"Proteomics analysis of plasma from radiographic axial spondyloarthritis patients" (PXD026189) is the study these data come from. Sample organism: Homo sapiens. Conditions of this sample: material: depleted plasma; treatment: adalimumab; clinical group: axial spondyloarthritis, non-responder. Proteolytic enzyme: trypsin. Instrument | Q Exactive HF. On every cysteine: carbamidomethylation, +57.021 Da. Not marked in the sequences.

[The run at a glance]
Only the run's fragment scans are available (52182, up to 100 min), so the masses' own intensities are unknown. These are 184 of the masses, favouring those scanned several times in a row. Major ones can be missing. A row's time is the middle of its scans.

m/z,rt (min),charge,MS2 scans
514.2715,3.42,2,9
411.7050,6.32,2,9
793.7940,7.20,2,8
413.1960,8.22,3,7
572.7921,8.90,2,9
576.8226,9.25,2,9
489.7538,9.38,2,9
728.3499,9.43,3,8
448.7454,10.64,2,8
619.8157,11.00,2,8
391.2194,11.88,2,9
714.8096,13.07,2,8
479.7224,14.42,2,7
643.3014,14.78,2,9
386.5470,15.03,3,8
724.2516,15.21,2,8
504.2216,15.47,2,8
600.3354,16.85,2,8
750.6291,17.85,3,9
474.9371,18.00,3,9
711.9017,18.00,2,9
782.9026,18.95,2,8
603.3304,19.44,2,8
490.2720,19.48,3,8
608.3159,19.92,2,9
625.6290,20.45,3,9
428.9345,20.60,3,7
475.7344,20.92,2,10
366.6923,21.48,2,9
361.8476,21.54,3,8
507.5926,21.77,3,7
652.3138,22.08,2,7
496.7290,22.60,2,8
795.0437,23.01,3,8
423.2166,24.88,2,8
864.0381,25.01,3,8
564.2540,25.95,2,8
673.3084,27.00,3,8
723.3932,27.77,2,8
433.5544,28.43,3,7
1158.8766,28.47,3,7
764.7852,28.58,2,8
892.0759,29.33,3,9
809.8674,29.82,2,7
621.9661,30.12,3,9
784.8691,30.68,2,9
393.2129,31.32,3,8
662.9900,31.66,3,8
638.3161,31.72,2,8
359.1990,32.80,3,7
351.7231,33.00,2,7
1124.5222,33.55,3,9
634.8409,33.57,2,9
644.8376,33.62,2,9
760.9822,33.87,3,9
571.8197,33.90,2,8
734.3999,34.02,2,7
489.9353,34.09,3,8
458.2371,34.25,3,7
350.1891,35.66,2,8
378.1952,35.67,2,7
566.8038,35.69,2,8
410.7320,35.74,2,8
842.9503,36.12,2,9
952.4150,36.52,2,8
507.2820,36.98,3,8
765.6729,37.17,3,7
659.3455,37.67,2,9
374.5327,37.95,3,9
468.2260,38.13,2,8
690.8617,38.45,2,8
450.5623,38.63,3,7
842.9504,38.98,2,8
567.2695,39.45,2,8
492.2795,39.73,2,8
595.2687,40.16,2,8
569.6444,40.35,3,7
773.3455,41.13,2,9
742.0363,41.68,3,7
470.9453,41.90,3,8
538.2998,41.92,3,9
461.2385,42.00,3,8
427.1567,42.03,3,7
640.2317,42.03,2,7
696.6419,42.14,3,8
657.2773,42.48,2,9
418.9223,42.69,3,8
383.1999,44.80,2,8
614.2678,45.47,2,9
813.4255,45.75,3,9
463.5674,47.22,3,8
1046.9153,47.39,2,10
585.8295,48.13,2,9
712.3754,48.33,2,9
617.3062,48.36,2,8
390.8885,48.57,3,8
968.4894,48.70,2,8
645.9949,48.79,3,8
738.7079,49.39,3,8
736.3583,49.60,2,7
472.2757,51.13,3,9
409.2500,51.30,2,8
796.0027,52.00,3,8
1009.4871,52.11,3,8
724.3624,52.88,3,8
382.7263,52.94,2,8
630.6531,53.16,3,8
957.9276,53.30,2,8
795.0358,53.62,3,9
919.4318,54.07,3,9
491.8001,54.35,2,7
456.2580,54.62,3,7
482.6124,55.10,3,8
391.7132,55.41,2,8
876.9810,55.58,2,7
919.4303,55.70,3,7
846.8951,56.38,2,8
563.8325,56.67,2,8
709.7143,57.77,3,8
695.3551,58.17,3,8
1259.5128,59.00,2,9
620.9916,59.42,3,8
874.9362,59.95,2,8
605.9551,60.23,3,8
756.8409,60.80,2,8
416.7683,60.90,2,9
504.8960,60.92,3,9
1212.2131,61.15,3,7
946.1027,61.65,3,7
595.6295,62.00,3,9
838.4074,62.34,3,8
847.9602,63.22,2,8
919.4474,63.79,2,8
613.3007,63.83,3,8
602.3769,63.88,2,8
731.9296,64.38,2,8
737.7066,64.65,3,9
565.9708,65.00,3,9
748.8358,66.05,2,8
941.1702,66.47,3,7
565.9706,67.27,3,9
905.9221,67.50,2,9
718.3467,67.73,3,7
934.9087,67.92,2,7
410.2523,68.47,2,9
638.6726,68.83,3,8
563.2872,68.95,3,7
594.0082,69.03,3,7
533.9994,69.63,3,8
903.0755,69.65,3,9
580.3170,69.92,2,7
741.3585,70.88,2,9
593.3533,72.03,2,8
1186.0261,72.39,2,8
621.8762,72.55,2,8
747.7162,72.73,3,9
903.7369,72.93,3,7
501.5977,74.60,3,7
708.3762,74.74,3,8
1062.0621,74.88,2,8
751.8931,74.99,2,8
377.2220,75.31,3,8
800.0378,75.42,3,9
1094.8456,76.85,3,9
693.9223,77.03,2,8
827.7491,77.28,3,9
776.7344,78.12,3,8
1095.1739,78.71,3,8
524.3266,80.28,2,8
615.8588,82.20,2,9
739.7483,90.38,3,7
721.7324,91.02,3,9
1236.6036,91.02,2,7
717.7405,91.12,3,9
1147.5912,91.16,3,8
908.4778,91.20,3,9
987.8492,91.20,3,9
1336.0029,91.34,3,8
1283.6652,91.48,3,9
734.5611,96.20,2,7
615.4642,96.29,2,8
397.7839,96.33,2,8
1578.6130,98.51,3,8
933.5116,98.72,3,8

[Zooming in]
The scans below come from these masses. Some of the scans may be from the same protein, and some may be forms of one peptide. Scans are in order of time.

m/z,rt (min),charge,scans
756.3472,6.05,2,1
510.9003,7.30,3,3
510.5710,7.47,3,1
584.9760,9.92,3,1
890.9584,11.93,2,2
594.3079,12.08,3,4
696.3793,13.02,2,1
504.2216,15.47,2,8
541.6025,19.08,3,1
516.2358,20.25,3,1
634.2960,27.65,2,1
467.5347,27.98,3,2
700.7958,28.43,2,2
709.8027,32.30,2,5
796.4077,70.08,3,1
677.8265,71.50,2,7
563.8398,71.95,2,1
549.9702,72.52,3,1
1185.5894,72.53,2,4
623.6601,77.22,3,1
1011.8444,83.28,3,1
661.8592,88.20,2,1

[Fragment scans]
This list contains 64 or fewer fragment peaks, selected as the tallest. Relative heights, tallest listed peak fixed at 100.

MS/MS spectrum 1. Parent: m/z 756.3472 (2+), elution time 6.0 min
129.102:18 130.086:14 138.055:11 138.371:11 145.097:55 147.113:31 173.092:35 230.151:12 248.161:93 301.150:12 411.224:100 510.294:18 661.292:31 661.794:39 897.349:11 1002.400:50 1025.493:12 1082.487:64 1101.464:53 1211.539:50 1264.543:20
Peak identities: y1-H2O at 129.102, y1-NH3 at 130.086, a2 at 145.097, y1 at 147.113, b2 at 173.092, y2-H2O at 230.151, y2 at 248.161, b3 at 301.150, y3 at 411.224, y4 at 510.294, y12-H2O 2+ at 661.292, y12-NH3 2+ at 661.794, b10 at 1002.400, y9 at 1025.493, y10 at 1082.487, b11 at 1101.464, y11 at 1211.539, b12 at 1264.543
Interpretation: TAQEGD[Dehydrated]HGSHVYTK
Assignment confidence: 0.50
Not ruled out: TAQEGDHGS[Dehydrated]HVYTK (0.35); something unlisted (0.15)
Localization is not certain.

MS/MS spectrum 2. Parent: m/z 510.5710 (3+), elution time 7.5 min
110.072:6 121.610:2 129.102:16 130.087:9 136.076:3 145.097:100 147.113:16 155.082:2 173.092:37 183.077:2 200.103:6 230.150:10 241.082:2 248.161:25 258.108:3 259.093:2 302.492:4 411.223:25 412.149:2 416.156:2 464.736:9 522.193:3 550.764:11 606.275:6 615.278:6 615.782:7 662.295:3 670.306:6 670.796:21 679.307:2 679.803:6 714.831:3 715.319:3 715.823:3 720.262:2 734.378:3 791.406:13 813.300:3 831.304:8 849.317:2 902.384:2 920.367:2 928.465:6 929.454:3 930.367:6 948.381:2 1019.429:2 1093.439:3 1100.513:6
Peak identities: immonium H at 110.072, y1-H2O at 129.102, y1-NH3 at 130.087, immonium Y at 136.076, a2 at 145.097, y1 at 147.113, b2-H2O at 155.082, b2 at 173.092, AQ internal at 200.103, y2-H2O at 230.150, y2 at 248.161, QE internal at 258.108, y3 at 411.223, y8 2+ at 464.736, y10 2+ at 550.764, y11-H2O 2+ at 606.275, y11 2+ at 615.278, y11 2+ M+1 at 615.782, y12-H2O 2+ at 670.306, y12-NH3 2+ at 670.796, y12 2+ at 679.307, y13 2+ at 714.831, y6 at 734.378, y7 at 791.406, y8 at 928.465, y10 at 1100.513
Interpretation: TAQEGDHGSHVYTK
Assignment confidence: 0.99

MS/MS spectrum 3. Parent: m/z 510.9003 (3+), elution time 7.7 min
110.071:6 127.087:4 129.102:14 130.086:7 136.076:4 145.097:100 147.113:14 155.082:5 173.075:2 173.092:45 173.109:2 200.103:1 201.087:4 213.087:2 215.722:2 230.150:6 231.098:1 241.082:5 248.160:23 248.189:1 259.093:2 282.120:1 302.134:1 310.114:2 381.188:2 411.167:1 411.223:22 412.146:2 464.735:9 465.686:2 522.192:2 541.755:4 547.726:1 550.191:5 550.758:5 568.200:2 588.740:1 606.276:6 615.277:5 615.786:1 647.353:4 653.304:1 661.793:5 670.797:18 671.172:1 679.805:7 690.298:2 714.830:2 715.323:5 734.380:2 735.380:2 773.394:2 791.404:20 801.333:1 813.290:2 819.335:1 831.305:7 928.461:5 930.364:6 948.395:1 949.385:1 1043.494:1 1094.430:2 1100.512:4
Against scan 2, this peptide measures about 0.99 Da heavier. Recurring here: that scan's y3, y6, y7, y8, y8 2+, y10, y10 2+ and y11 2+. Shifted by that mass, divided by the ion's charge: that scan's y12 2+ to 679.805, y13 2+ to 715.323.
Peak identities: immonium H at 110.071, y1-H2O at 129.102, y1-NH3 at 130.086, immonium Y at 136.076, a2 at 145.097, y1 at 147.113, b2-H2O at 155.082, b2 at 173.092, AQ[Deamidated] internal at 201.087, y2-H2O at 230.150, Q[Deamidated]E-CO internal at 231.098, Q[Deamidated]E-H2O internal at 241.082, y2 at 248.160, Q[Deamidated]E internal at 259.093, HGS internal at 282.120, b3 at 302.134, GDH internal at 310.114, GSHV internal at 381.188, y3 at 411.223, y8 2+ at 464.735, y10-H2O 2+ at 541.755, y10 2+ at 550.758, y11-H2O 2+ at 606.276, y11 2+ at 615.277, y5 at 647.353, y12-H2O 2+ at 670.797, y12 2+ at 679.805, y13 2+ at 715.323, y6 at 734.380, y7-H2O at 773.394, y7 at 791.404, y8 at 928.461, y9 at 1043.494, y10 at 1100.512
Interpretation: TAQ[Deamidated]EGDHGSHVYTK
Assignment confidence: 0.99

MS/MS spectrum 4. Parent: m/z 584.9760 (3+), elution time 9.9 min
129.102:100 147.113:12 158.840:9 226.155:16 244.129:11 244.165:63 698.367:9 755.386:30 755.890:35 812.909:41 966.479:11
Peak identities: y1-H2O at 129.102, y1 at 147.113, y2-H2O at 226.155, b2 at 244.129, y2 at 244.165, y11 2+ at 698.367, b12 2+ at 755.386, b12 2+ M+1 at 755.890, y13 2+ at 812.909
Interpretation: KDNSVHW[Trp->Kynurenin]ERPQKPK
Assignment confidence: 0.35
Not ruled out: something unlisted (0.65)

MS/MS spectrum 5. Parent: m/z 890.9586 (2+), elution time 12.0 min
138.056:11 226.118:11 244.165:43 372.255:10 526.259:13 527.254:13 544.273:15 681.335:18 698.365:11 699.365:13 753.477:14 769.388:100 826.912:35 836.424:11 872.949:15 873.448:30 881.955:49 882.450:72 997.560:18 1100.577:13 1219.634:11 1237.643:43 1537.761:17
Peak identities: b2-H2O at 226.118, y2 at 244.165, y3 at 372.255, b5-H2O at 526.259, b5-NH3 at 527.254, b5 at 544.273, b6 at 681.335, y6 at 753.477, b12 2+ at 769.388, y13 2+ at 826.912, prec-H2O 2+ at 881.955, prec-NH3 2+ at 882.450, y8 at 1100.577, y9-H2O at 1219.634, y9 at 1237.643, b12 at 1537.761
Interpretation: KDNSVHW[Dioxidation]ERPQKPK
Assignment confidence: 0.40
Not ruled out: something unlisted (0.60)

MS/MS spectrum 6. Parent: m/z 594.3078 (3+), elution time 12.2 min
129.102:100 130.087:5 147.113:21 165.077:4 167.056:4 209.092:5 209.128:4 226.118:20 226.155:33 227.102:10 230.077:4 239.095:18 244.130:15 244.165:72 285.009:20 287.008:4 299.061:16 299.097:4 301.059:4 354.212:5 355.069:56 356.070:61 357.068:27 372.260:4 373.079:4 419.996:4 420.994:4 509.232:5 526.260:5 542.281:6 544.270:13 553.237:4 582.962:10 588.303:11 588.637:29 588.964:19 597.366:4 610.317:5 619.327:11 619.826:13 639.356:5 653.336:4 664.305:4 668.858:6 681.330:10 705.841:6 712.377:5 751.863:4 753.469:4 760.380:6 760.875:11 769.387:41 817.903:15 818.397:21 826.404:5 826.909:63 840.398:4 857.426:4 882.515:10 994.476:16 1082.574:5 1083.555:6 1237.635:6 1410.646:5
Peak identities: y1-H2O at 129.102, y1-NH3 at 130.087, y1 at 147.113, b2-H2O at 226.118, y2-H2O at 226.155, b2-NH3 at 227.102, DN internal at 230.077, b2 at 244.130, y2 at 244.165, PQK internal at 354.212, y3 at 372.260, b5-H2O at 526.260, y8-NH3 2+ at 542.281, b5 at 544.270, prec-H2O 3+ at 588.303, prec-NH3 3+ at 588.637, y5 at 597.366, y9-H2O 2+ at 610.317, y9 2+ at 619.327, y9 2+ M+1 at 619.826, a6 at 653.336, b6-NH3 at 664.305, y10 2+ at 668.858, b6 at 681.330, y11 2+ at 712.377, y6 at 753.469, b12-H2O 2+ at 760.380, b12-NH3 2+ at 760.875, b12 2+ at 769.387, b13 2+ at 817.903, y13-NH3 2+ at 818.397, y13 2+ at 826.909, y7 at 882.515, y8-H2O at 1082.574, y8-NH3 at 1083.555, y9 at 1237.635
Interpretation: KDNSVHW[Dioxidation]ERPQKPK
Assignment confidence: 0.90

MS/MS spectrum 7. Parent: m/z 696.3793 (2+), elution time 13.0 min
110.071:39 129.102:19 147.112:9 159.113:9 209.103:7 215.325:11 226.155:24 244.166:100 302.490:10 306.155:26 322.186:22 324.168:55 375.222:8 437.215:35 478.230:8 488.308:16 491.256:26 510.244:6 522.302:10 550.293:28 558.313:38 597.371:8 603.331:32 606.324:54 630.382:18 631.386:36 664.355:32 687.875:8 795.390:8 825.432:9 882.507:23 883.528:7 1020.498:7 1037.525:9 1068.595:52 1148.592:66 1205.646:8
Compared with scan 6, this peptide measures about 389.16 Da lighter. The peaks in common include scan 6's y1, y2, y5 and y7.
Peak identities: immonium H at 110.071, y1-H2O at 129.102, y1 at 147.112, a2 at 159.113, y2-H2O at 226.155, y2 at 244.166, b3-H2O at 306.155, b3 at 324.168, b4 at 510.244, y5 at 597.371, y9 2+ at 603.331, prec-NH3 2+ at 687.875, b6 at 795.390, y7 at 882.507, b8 at 1020.498, y8 at 1068.595, b9 at 1148.592, y9 at 1205.646
Interpretation: SVHWERPQKPK
Assignment confidence: 0.99

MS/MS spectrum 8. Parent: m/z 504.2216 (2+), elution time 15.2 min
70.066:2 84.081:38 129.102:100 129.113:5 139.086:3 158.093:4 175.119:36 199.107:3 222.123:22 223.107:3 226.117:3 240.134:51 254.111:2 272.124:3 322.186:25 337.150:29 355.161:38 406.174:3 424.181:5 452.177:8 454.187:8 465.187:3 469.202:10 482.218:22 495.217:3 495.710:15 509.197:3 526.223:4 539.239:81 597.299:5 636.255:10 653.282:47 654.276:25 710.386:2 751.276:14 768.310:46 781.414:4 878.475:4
Peak identities: immonium K-NH3 at 84.081, immonium R at 129.113, y1-NH3 at 158.093, y1 at 175.119, b2-H2O at 222.123, b2-NH3 at 223.107, b2 at 240.134, y2 at 322.186, b3-H2O at 337.150, b3 at 355.161, b4-NH3 at 452.177, y3-NH3 at 465.187, b4 at 469.202, y3 at 482.218, prec-H2O 2+ at 495.217, prec-NH3 2+ at 495.710, b5-NH3 at 509.197, b5 at 526.223, y4 at 539.239, y5-NH3 at 636.255, y5 at 653.282, y6-NH3 at 751.276, y6 at 768.310
Interpretation: [Gln->pyro-Glu]-QKDNGCFR
Assignment confidence: 0.99

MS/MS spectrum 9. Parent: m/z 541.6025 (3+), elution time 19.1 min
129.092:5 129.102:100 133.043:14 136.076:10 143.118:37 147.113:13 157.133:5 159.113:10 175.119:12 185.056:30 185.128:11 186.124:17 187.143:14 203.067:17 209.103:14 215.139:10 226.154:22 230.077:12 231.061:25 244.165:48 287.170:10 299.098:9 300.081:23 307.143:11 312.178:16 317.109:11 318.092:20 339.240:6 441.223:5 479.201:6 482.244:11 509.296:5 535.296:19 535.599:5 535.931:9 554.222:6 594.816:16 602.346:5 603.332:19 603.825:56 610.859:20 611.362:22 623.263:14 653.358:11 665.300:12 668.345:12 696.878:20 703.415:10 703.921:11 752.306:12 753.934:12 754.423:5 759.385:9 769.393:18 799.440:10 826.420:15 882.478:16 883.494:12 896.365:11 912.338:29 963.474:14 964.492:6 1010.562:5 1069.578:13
Peak identities: y1-H2O at 129.102, y1 at 147.113, a2 at 203.067, y2-H2O at 226.154, b2 at 231.061, y2 at 244.165, b3-H2O at 300.081, b3 at 318.092, y8 2+ at 535.296, prec-H2O 3+ at 535.599, prec-NH3 3+ at 535.931, b5 at 554.222, y9-H2O 2+ at 594.816, y9 2+ at 603.825, y10 2+ at 653.358, y11 2+ at 696.878, y7 at 883.494, y8 at 1069.578
Interpretation: DN[Deamidated]SVHWERPQ[Deamidated]KPK
Assignment confidence: 0.95

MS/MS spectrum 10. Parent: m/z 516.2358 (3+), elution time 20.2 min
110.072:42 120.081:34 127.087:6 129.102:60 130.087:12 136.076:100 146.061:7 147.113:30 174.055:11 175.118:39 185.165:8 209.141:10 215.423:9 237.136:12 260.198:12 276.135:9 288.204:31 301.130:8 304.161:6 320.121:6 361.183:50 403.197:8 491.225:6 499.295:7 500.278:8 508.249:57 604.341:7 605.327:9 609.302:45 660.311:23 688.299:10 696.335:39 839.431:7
Peak identities: immonium H at 110.072, immonium F at 120.081, immonium Y at 136.076, y1 at 175.118, HY internal at 301.130, y2 at 304.161, y3 at 361.183, y4-NH3 at 491.225, y4 at 508.249, y5 at 609.302, a6 at 660.311, b6 at 688.299, y6 at 696.335
Interpretation: KHYDGSYSTFGER
Assignment confidence: 0.99

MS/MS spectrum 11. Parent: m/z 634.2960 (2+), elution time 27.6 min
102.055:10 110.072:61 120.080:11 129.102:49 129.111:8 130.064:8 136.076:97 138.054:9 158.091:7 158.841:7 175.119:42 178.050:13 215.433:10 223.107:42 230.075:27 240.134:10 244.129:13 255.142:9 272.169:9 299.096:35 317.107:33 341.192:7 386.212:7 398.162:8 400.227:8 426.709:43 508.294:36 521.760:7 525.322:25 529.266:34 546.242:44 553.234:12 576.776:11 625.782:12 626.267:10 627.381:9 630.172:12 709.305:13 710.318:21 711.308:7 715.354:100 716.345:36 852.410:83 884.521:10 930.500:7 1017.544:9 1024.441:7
Peak identities: immonium E at 102.055, immonium H at 110.072, immonium R at 129.111, b2 at 230.075, y2 at 244.129, b3-H2O at 299.096, b3 at 317.107, b4-H2O at 398.162, y3 at 400.227, y6 2+ at 426.709, y4 at 529.266, b5 at 553.234, y9 2+ at 576.776, prec-NH3 2+ at 625.782, y5 at 715.354, y6 at 852.410, b8 at 1024.441
Interpretation: DNSVHWERPQ
Assignment confidence: 0.99

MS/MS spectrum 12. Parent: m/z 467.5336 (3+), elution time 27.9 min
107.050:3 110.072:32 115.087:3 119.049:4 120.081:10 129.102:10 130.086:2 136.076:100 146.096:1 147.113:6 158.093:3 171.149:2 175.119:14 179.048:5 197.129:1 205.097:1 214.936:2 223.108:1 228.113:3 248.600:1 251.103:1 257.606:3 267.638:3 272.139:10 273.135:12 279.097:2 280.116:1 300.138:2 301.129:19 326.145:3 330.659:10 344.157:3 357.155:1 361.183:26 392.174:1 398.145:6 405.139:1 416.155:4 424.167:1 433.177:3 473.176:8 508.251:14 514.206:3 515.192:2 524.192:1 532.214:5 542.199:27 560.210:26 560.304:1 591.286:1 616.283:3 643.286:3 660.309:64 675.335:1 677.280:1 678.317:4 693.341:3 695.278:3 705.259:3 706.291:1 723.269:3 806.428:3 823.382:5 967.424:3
Relative to scan 10, the neutral mass is about 146.11 Da lighter. Recurring here: scan 10's y1, y3 and y4.
Peak identities: immonium H at 110.072, immonium F at 120.081, immonium Y at 136.076, y1-NH3 at 158.093, y1 at 175.119, FG internal at 205.097, SY-CO internal at 223.108, SY internal at 251.103, a2 at 273.135, YD internal at 279.097, b2 at 301.129, y6-H2O 2+ at 330.659, y3-NH3 at 344.157, y3 at 361.183, b3-H2O at 398.145, b3 at 416.155, b4 at 473.176, y4 at 508.251, a5 at 532.214, b5-H2O at 542.199, b5 at 560.210, y5 at 591.286, y6-H2O at 660.309, y6 at 678.317, a6 at 695.278, b6-H2O at 705.259, b6 at 723.269, y9-H2O at 967.424
Interpretation: HYDGSYST[Dehydrated]FGER
Assignment confidence: 0.70
Not ruled out: HYDGSYS[Dehydrated]TFGER (0.20)
Localization is not certain.

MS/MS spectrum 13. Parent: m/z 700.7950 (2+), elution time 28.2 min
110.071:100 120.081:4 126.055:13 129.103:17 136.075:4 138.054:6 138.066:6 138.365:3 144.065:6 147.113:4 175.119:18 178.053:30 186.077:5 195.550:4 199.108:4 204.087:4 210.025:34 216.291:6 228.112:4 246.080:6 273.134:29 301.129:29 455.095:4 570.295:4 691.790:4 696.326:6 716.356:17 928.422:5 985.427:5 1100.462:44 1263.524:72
Peak identities: immonium H at 110.071, immonium F at 120.081, immonium Y at 136.075, y1 at 175.119, a2 at 273.134, b2 at 301.129, prec-H2O 2+ at 691.790, y6 at 696.326, y8 at 928.422, y9 at 985.427, y10 at 1100.462, y11 at 1263.524
Interpretation: HYDGS[Dehydrated]YSTFGER
Assignment confidence: 0.75
Not ruled out: something unlisted (0.25)

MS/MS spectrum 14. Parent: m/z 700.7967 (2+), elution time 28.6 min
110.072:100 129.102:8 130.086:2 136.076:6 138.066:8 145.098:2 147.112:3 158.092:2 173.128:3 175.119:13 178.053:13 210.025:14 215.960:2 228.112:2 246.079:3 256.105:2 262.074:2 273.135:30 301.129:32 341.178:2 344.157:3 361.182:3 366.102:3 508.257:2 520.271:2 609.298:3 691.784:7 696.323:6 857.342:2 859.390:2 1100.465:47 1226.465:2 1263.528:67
Relative to scan 10, the neutral mass is about 146.11 Da lighter. The peaks in common include scan 10's y1, y3, y4, y5 and y6.
Peak identities: immonium H at 110.072, immonium Y at 136.076, y1-NH3 at 158.092, y1 at 175.119, a2 at 273.135, b2 at 301.129, y3-NH3 at 344.157, y3 at 361.182, y4 at 508.257, y5 at 609.298, prec-H2O 2+ at 691.784, y6 at 696.323, y7 at 859.390, y10 at 1100.465, b11 at 1226.465, y11 at 1263.528
Interpretation: HYD[Dehydrated]GSYSTFGER
Assignment confidence: 0.55
Not ruled out: HYDGS[Dehydrated]YSTFGER (0.35)
Localization is not certain.

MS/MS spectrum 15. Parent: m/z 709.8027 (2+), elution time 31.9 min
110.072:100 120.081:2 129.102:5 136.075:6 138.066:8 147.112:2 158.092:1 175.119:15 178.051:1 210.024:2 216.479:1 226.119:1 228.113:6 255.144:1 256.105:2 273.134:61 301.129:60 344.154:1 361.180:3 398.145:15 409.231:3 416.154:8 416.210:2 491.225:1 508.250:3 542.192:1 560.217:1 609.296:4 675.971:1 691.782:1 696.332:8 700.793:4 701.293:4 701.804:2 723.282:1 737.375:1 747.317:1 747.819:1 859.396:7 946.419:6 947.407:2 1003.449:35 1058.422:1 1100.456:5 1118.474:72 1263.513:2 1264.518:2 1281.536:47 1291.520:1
Compared with scan 10, this peptide measures about 128.09 Da lighter. Shared peaks include that scan's y1, y3, y4, y5 and y6. Moved by the same mass: that scan's b6 to 560.217 (b5 here).
Peak identities: immonium H at 110.072, immonium F at 120.081, immonium Y at 136.075, y1-NH3 at 158.092, y1 at 175.119, a2 at 273.134, b2 at 301.129, y3-NH3 at 344.154, y3 at 361.180, b3-H2O at 398.145, b3 at 416.154, y4-NH3 at 491.225, y4 at 508.250, b5-H2O at 542.192, b5 at 560.217, y5 at 609.296, y6 at 696.332, prec-H2O 2+ at 700.793, prec-NH3 2+ at 701.293, b6 at 723.282, y7 at 859.396, y8 at 946.419, y9 at 1003.449, b9 at 1058.422, y10-H2O at 1100.456, y10 at 1118.474, y11-H2O at 1263.513, y11-NH3 at 1264.518, y11 at 1281.536
Interpretation: HYDGSYSTFGER
Assignment confidence: 0.99

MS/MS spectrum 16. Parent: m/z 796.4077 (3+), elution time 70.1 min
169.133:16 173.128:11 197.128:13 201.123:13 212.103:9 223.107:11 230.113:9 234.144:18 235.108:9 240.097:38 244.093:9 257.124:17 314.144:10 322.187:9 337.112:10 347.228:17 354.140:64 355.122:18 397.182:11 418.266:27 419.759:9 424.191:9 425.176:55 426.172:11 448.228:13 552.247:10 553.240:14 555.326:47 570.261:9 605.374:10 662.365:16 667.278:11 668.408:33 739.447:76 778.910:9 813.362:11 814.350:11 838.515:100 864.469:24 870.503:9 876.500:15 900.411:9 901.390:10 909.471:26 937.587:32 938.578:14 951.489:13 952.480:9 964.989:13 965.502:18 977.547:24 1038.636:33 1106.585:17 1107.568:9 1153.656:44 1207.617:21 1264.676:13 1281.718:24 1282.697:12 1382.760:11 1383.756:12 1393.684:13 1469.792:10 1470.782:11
Peak identities: y4-NH3 2+ at 201.123, TQ-H2O internal at 212.103, TQ internal at 230.113, y2 at 234.144, FS internal at 235.108, b2-NH3 at 240.097, QD internal at 244.093, b2 at 257.124, QNA internal at 314.144, ALH internal at 322.187, y3 at 347.228, b3-NH3 at 354.140, y4 at 418.266, y8 2+ at 419.759, b4-H2O at 424.191, b4-NH3 at 425.176, b5-H2O at 552.247, b5-NH3 at 553.240, y5 at 555.326, b5 at 570.261, b7-NH3 at 667.278, y6 at 668.408, y7 at 739.447, y15 2+ at 778.910, b8-H2O at 813.362, b8-NH3 at 814.350, y8 at 838.515, b9-NH3 at 901.390, y18 2+ at 909.471, y9 at 937.587, y19-NH3 2+ at 964.989, y10 at 1038.636, y11 at 1153.656, y12-NH3 at 1264.676, y12 at 1281.718, y13 at 1382.760, y13 M+1 at 1383.756, y14 at 1469.792
Interpretation: QQNAQGGFSSTQDTVVALHALSK
Assignment confidence: 0.90

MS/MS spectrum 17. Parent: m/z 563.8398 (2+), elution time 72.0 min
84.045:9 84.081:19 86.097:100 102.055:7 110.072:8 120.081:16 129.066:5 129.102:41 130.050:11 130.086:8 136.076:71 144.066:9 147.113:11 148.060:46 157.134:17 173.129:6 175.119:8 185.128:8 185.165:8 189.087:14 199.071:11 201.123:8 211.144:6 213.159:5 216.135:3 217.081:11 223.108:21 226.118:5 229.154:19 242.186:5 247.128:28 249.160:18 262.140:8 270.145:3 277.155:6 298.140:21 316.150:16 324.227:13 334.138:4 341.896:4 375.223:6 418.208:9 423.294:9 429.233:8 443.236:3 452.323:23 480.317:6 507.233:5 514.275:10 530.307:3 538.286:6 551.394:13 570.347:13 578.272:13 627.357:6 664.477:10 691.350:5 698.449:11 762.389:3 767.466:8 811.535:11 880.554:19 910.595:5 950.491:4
Peak identities: immonium E-H2O at 84.045, immonium K-NH3 at 84.081, immonium L/I at 86.097, immonium E at 102.055, y1-H2O at 130.050, y1 at 148.060, a2 at 189.087, b2-H2O at 199.071, b2 at 217.081, y2 at 247.128, b3-H2O at 298.140, b3 at 316.150, PLL internal at 324.227, PLLV internal at 423.294, b4 at 429.233, IKPL internal at 452.323, y5 at 570.347, y6 at 698.449, b7 at 767.466, y7 at 811.535, b8 at 880.554, y8 at 910.595
Interpretation: DTVIKPLLVE
Assignment confidence: 0.99

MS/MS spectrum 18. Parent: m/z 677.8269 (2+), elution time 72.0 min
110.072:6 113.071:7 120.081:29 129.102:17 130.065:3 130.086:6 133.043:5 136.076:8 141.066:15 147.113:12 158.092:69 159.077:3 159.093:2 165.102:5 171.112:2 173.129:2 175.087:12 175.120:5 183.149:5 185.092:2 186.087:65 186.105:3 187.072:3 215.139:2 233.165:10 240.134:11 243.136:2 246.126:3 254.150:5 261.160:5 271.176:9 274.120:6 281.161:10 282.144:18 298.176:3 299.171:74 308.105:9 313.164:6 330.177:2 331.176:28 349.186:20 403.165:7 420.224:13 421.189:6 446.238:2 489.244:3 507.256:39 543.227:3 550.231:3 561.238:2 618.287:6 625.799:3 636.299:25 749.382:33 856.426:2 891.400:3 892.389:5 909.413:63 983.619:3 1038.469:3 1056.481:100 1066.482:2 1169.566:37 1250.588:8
Peak identities: immonium F at 120.081, y1-H2O at 129.102, y1-NH3 at 130.086, immonium C(cam) at 133.043, SA-H2O internal at 141.066, y1 at 147.113, a2 at 158.092, SA internal at 159.077, immonium W at 159.093, b2 at 186.087, LE-CO internal at 215.139, LF-CO internal at 233.165, LE internal at 243.136, CL-CO internal at 246.126, LF internal at 261.160, a3 at 271.176, CL internal at 274.120, b3-H2O at 281.161, b3-NH3 at 282.144, b3 at 299.171, FC internal at 308.105, y2-H2O at 331.176, y2 at 349.186, CLE internal at 403.165, y3 at 420.224, LFC internal at 421.189, b4 at 446.238, y4-H2O at 489.244, y4 at 507.256, FCLE internal at 550.231, y5-H2O at 618.287, y5 at 636.299, y6 at 749.382, y7-H2O at 891.400, y7-NH3 at 892.389, y7 at 909.413, y8-H2O at 1038.469, y8 at 1056.481, y9 at 1169.566
Interpretation: NALFCLESAW[Oxidation]K
Assignment confidence: 0.90

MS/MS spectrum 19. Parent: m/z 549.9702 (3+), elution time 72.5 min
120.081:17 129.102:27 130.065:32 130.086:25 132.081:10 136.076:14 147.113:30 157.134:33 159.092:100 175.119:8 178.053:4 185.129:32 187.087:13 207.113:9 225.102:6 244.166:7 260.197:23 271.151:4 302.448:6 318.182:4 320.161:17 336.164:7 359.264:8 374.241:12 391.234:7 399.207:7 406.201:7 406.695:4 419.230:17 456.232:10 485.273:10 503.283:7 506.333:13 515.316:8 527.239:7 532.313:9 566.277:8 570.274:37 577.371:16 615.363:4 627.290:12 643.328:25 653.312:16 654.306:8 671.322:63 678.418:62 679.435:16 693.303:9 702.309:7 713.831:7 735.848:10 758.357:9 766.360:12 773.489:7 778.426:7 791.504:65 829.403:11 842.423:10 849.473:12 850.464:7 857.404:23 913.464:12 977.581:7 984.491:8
Peak identities: immonium F at 120.081, y1-H2O at 129.102, y1-NH3 at 130.086, y1 at 147.113, immonium W at 159.092, y2 at 260.197, b2 at 271.151, AFV internal at 318.182, TAF internal at 320.161, b6 2+ at 336.164, y3 at 359.264, b3 at 399.207, TAFV internal at 419.230, b4 at 456.232, y4 at 506.333, b5 at 570.274, y5 at 577.371, a6 at 643.328, b6-H2O at 653.312, b6 at 671.322, y6 at 678.418, y7-H2O at 773.489, y7 at 791.504, a7 at 829.403, b7 at 857.404, y8 at 977.581
Interpretation: RNQGNTWLTAFVLK
Assignment confidence: 0.99

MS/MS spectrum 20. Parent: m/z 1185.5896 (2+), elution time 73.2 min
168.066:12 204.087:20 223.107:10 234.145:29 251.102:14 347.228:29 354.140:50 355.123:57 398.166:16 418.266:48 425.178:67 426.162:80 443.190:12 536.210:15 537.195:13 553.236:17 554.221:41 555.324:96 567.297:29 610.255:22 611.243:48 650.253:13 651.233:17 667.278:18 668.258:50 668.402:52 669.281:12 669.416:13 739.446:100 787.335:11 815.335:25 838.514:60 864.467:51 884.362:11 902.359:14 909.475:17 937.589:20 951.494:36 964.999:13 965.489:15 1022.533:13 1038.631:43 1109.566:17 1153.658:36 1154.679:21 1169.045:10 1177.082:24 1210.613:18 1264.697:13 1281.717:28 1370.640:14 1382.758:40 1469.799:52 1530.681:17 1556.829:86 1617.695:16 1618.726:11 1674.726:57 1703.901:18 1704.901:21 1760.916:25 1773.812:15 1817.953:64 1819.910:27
Relative to scan 16, this peptide measures about 17.04 Da lighter. The peaks in common include scan 16's y8, y9, y10, y11, y12, y13, y14 and y18 2+. Moved by the same mass: scan 16's b5 to 553.236.
Peak identities: y2 at 234.145, y3 at 347.228, b3 at 354.140, y4 at 418.266, b4 at 425.178, b5-NH3 at 536.210, b5 at 553.236, y5 at 555.324, b6 at 610.255, b7-NH3 at 650.253, b7 at 667.278, y7 at 739.446, y8 at 838.514, y18 2+ at 909.475, y9 at 937.589, y10 at 1038.631, y11 at 1153.658, prec-NH3 2+ at 1177.082, y12-NH3 at 1264.697, y12 at 1281.717, y13 at 1382.758, y14 at 1469.799, y15 at 1556.829, y16 at 1703.901, y16 M+1 at 1704.901, y17 at 1760.916, y18 at 1817.953
Interpretation: [Gln->pyro-Glu]-QQNAQGGFSSTQDTVVALHALSK
Assignment confidence: 0.99
Probable second peptide in the scan: SYLSM[Oxidation]VGSCCTSASPTVCFLK (2+), giving b2 at 251.102, y4 at 567.297, y7 at 864.467, y8 at 951.494, y9 at 1022.533, y10 at 1109.566, y11 at 1210.613, y12 at 1370.640, y13 at 1530.681, y15 at 1674.726

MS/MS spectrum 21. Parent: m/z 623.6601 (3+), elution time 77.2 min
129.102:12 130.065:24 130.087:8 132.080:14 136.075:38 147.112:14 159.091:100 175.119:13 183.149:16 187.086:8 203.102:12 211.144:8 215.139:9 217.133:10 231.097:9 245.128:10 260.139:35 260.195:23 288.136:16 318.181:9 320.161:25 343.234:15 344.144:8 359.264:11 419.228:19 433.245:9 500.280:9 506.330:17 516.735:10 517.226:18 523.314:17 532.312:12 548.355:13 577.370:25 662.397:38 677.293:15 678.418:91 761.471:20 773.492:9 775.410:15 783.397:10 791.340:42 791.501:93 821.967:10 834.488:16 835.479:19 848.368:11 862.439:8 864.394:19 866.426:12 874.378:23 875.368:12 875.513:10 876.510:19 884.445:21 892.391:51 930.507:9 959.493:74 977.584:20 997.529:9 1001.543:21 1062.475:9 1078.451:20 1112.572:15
Compared with scan 19, this peptide measures about 221.07 Da heavier. The peaks in common include that scan's y1, y2, y3, y4, y5, y6, y7 and y8. Moved by the same mass: that scan's b4 to 677.293 (b6 here), b5 to 791.340 (b7 here), b6 to 892.391 (b8 here), b7 to 1078.451 (b9 here).
Peak identities: y1-H2O at 129.102, y1-NH3 at 130.087, immonium Y at 136.075, y1 at 147.112, immonium W at 159.091, LT internal at 215.139, TW-CO internal at 260.139, y2 at 260.195, TW internal at 288.136, AFV internal at 318.181, TAF internal at 320.161, y3 at 359.264, TAFV internal at 419.228, LTAF internal at 433.245, y4 at 506.330, y5 at 577.370, b6 at 677.293, y6 at 678.418, y7-H2O at 773.492, b7 at 791.340, y7 at 791.501, a8 at 864.394, b8-H2O at 874.378, b8-NH3 at 875.368, b8 at 892.391, y8 at 977.584, b9 at 1078.451
Interpretation: YGRNQ[Deamidated]GNTWLTAFVLK
Assignment confidence: 0.55
Not ruled out: YGRN[Deamidated]QGNTWLTAFVLK (0.35)
Localization is not certain.

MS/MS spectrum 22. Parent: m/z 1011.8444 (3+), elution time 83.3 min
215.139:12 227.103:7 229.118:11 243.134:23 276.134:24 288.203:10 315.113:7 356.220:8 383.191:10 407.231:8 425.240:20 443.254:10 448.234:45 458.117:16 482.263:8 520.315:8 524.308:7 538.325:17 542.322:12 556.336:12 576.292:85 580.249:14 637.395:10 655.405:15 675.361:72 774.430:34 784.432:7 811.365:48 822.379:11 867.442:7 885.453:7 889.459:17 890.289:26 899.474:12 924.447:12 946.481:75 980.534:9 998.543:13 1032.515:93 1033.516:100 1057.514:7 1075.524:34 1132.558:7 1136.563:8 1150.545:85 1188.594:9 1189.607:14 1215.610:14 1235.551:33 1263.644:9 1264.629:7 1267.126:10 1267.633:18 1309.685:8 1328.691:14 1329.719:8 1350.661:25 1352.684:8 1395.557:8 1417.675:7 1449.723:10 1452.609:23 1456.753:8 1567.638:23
Peak identities: b2 at 276.134, y7 at 811.365, y8 at 924.447, y10 at 1150.545, b10 at 1215.610, b11 at 1328.691, y12 at 1350.661, y13 at 1449.723, b12 at 1456.753
Interpretation: FQVDN[Deamidated]NNRLLLQQVSLPELPGEYSMK
Assignment confidence: 0.30
Not ruled out: FQVDNNN[Deamidated]RLLLQQVSLPELPGEYSMK (0.30); FQVDNN[Deamidated]NRLLLQQVSLPELPGEYSMK (0.20); something unlisted (0.20)
Localization is not certain.

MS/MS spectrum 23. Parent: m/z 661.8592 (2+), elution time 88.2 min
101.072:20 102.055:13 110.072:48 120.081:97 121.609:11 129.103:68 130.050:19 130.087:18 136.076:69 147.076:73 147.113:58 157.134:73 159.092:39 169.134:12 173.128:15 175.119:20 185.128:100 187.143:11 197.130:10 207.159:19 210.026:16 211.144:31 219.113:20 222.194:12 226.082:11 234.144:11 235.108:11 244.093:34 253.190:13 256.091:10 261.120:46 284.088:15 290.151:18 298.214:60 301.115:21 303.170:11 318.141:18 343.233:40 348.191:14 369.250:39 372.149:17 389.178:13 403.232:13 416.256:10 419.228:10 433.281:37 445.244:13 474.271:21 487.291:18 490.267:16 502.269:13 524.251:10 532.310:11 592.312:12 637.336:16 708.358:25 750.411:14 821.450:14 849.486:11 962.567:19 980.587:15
Peak identities: immonium Q at 101.072, immonium F at 120.081, y1-NH3 at 130.050, immonium Y at 136.076, y1 at 147.076, a2 at 157.134, b2 at 185.128, AF internal at 219.113, AY internal at 235.108, y2-NH3 at 244.093, y2 at 261.120, AFA internal at 290.151, b3 at 298.214, y3-NH3 at 301.115, y3 at 318.141, LAY internal at 348.191, b4 at 369.250, y4-NH3 at 372.149, y4 at 389.178, AFAL internal at 403.232, LAYA internal at 419.228, y5 at 502.269, b5 at 532.310, b7 at 750.411, b8 at 821.450
Interpretation: ALLAYAFALAGNQ
Assignment confidence: 0.99

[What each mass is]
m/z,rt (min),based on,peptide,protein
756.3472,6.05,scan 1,TAQEGD[Dehydrated]HGSHVYTK (site uncertain),A2M
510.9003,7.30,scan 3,TAQ[Deamidated]EGDHGSHVYTK,A2M
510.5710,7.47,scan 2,TAQEGDHGSHVYTK,A2M
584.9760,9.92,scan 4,KDNSVHW[Trp->Kynurenin]ERPQKPK (only a guess),"A2M, if the peptide is right"
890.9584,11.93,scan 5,KDNSVHW[Dioxidation]ERPQKPK (only a guess),"A2M, if the peptide is right"
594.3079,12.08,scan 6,KDNSVHW[Dioxidation]ERPQKPK,A2M
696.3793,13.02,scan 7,SVHWERPQKPK,A2M
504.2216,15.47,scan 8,[Gln->pyro-Glu]-QKDNGCFR,A2M (or a close relative)
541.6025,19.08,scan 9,DN[Deamidated]SVHWERPQ[Deamidated]KPK,A2M
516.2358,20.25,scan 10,KHYDGSYSTFGER,A2M
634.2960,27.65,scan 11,DNSVHWERPQ,A2M
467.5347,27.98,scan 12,HYDGSYST[Dehydrated]FGER (site uncertain),A2M
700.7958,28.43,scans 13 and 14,HYDGS[Dehydrated]YSTFGER (uncertain),"A2M, if the peptide is right"
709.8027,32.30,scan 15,HYDGSYSTFGER,A2M
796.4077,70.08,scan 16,QQNAQGGFSSTQDTVVALHALSK,A2M
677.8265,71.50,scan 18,NALFCLESAW[Oxidation]K,A2M
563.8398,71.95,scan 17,DTVIKPLLVE,A2M
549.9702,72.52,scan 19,RNQGNTWLTAFVLK,A2M (or a close relative)
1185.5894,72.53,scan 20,[Gln->pyro-Glu]-QQNAQGGFSSTQDTVVALHALSK,A2M
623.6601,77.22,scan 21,YGRNQ[Deamidated]GNTWLTAFVLK (site uncertain),A2M (or a close relative)
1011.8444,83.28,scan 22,FQVDN[Deamidated]NNRLLLQQVSLPELPGEYSMK (site uncertain),A2M
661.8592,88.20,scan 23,ALLAYAFALAGNQ,A2M

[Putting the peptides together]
- Scans 1, 2, 3, 6, 7, 8, 9, 10, 11, 12, 14, 15, 16, 17, 18, 19, 20, 21, 22 and 23: 15 peptides of Alpha-2-macroglobulin (A2M, P01023). These scans cover residues 897-906, 1019-1047, 1074-1081, 1123-1160, 1177-1190, 1241-1263 and 1290-1315 of its 1474 residues. 3 of the peptides could also come from a close relative. Scans 4, 5 and 13 may belong here too.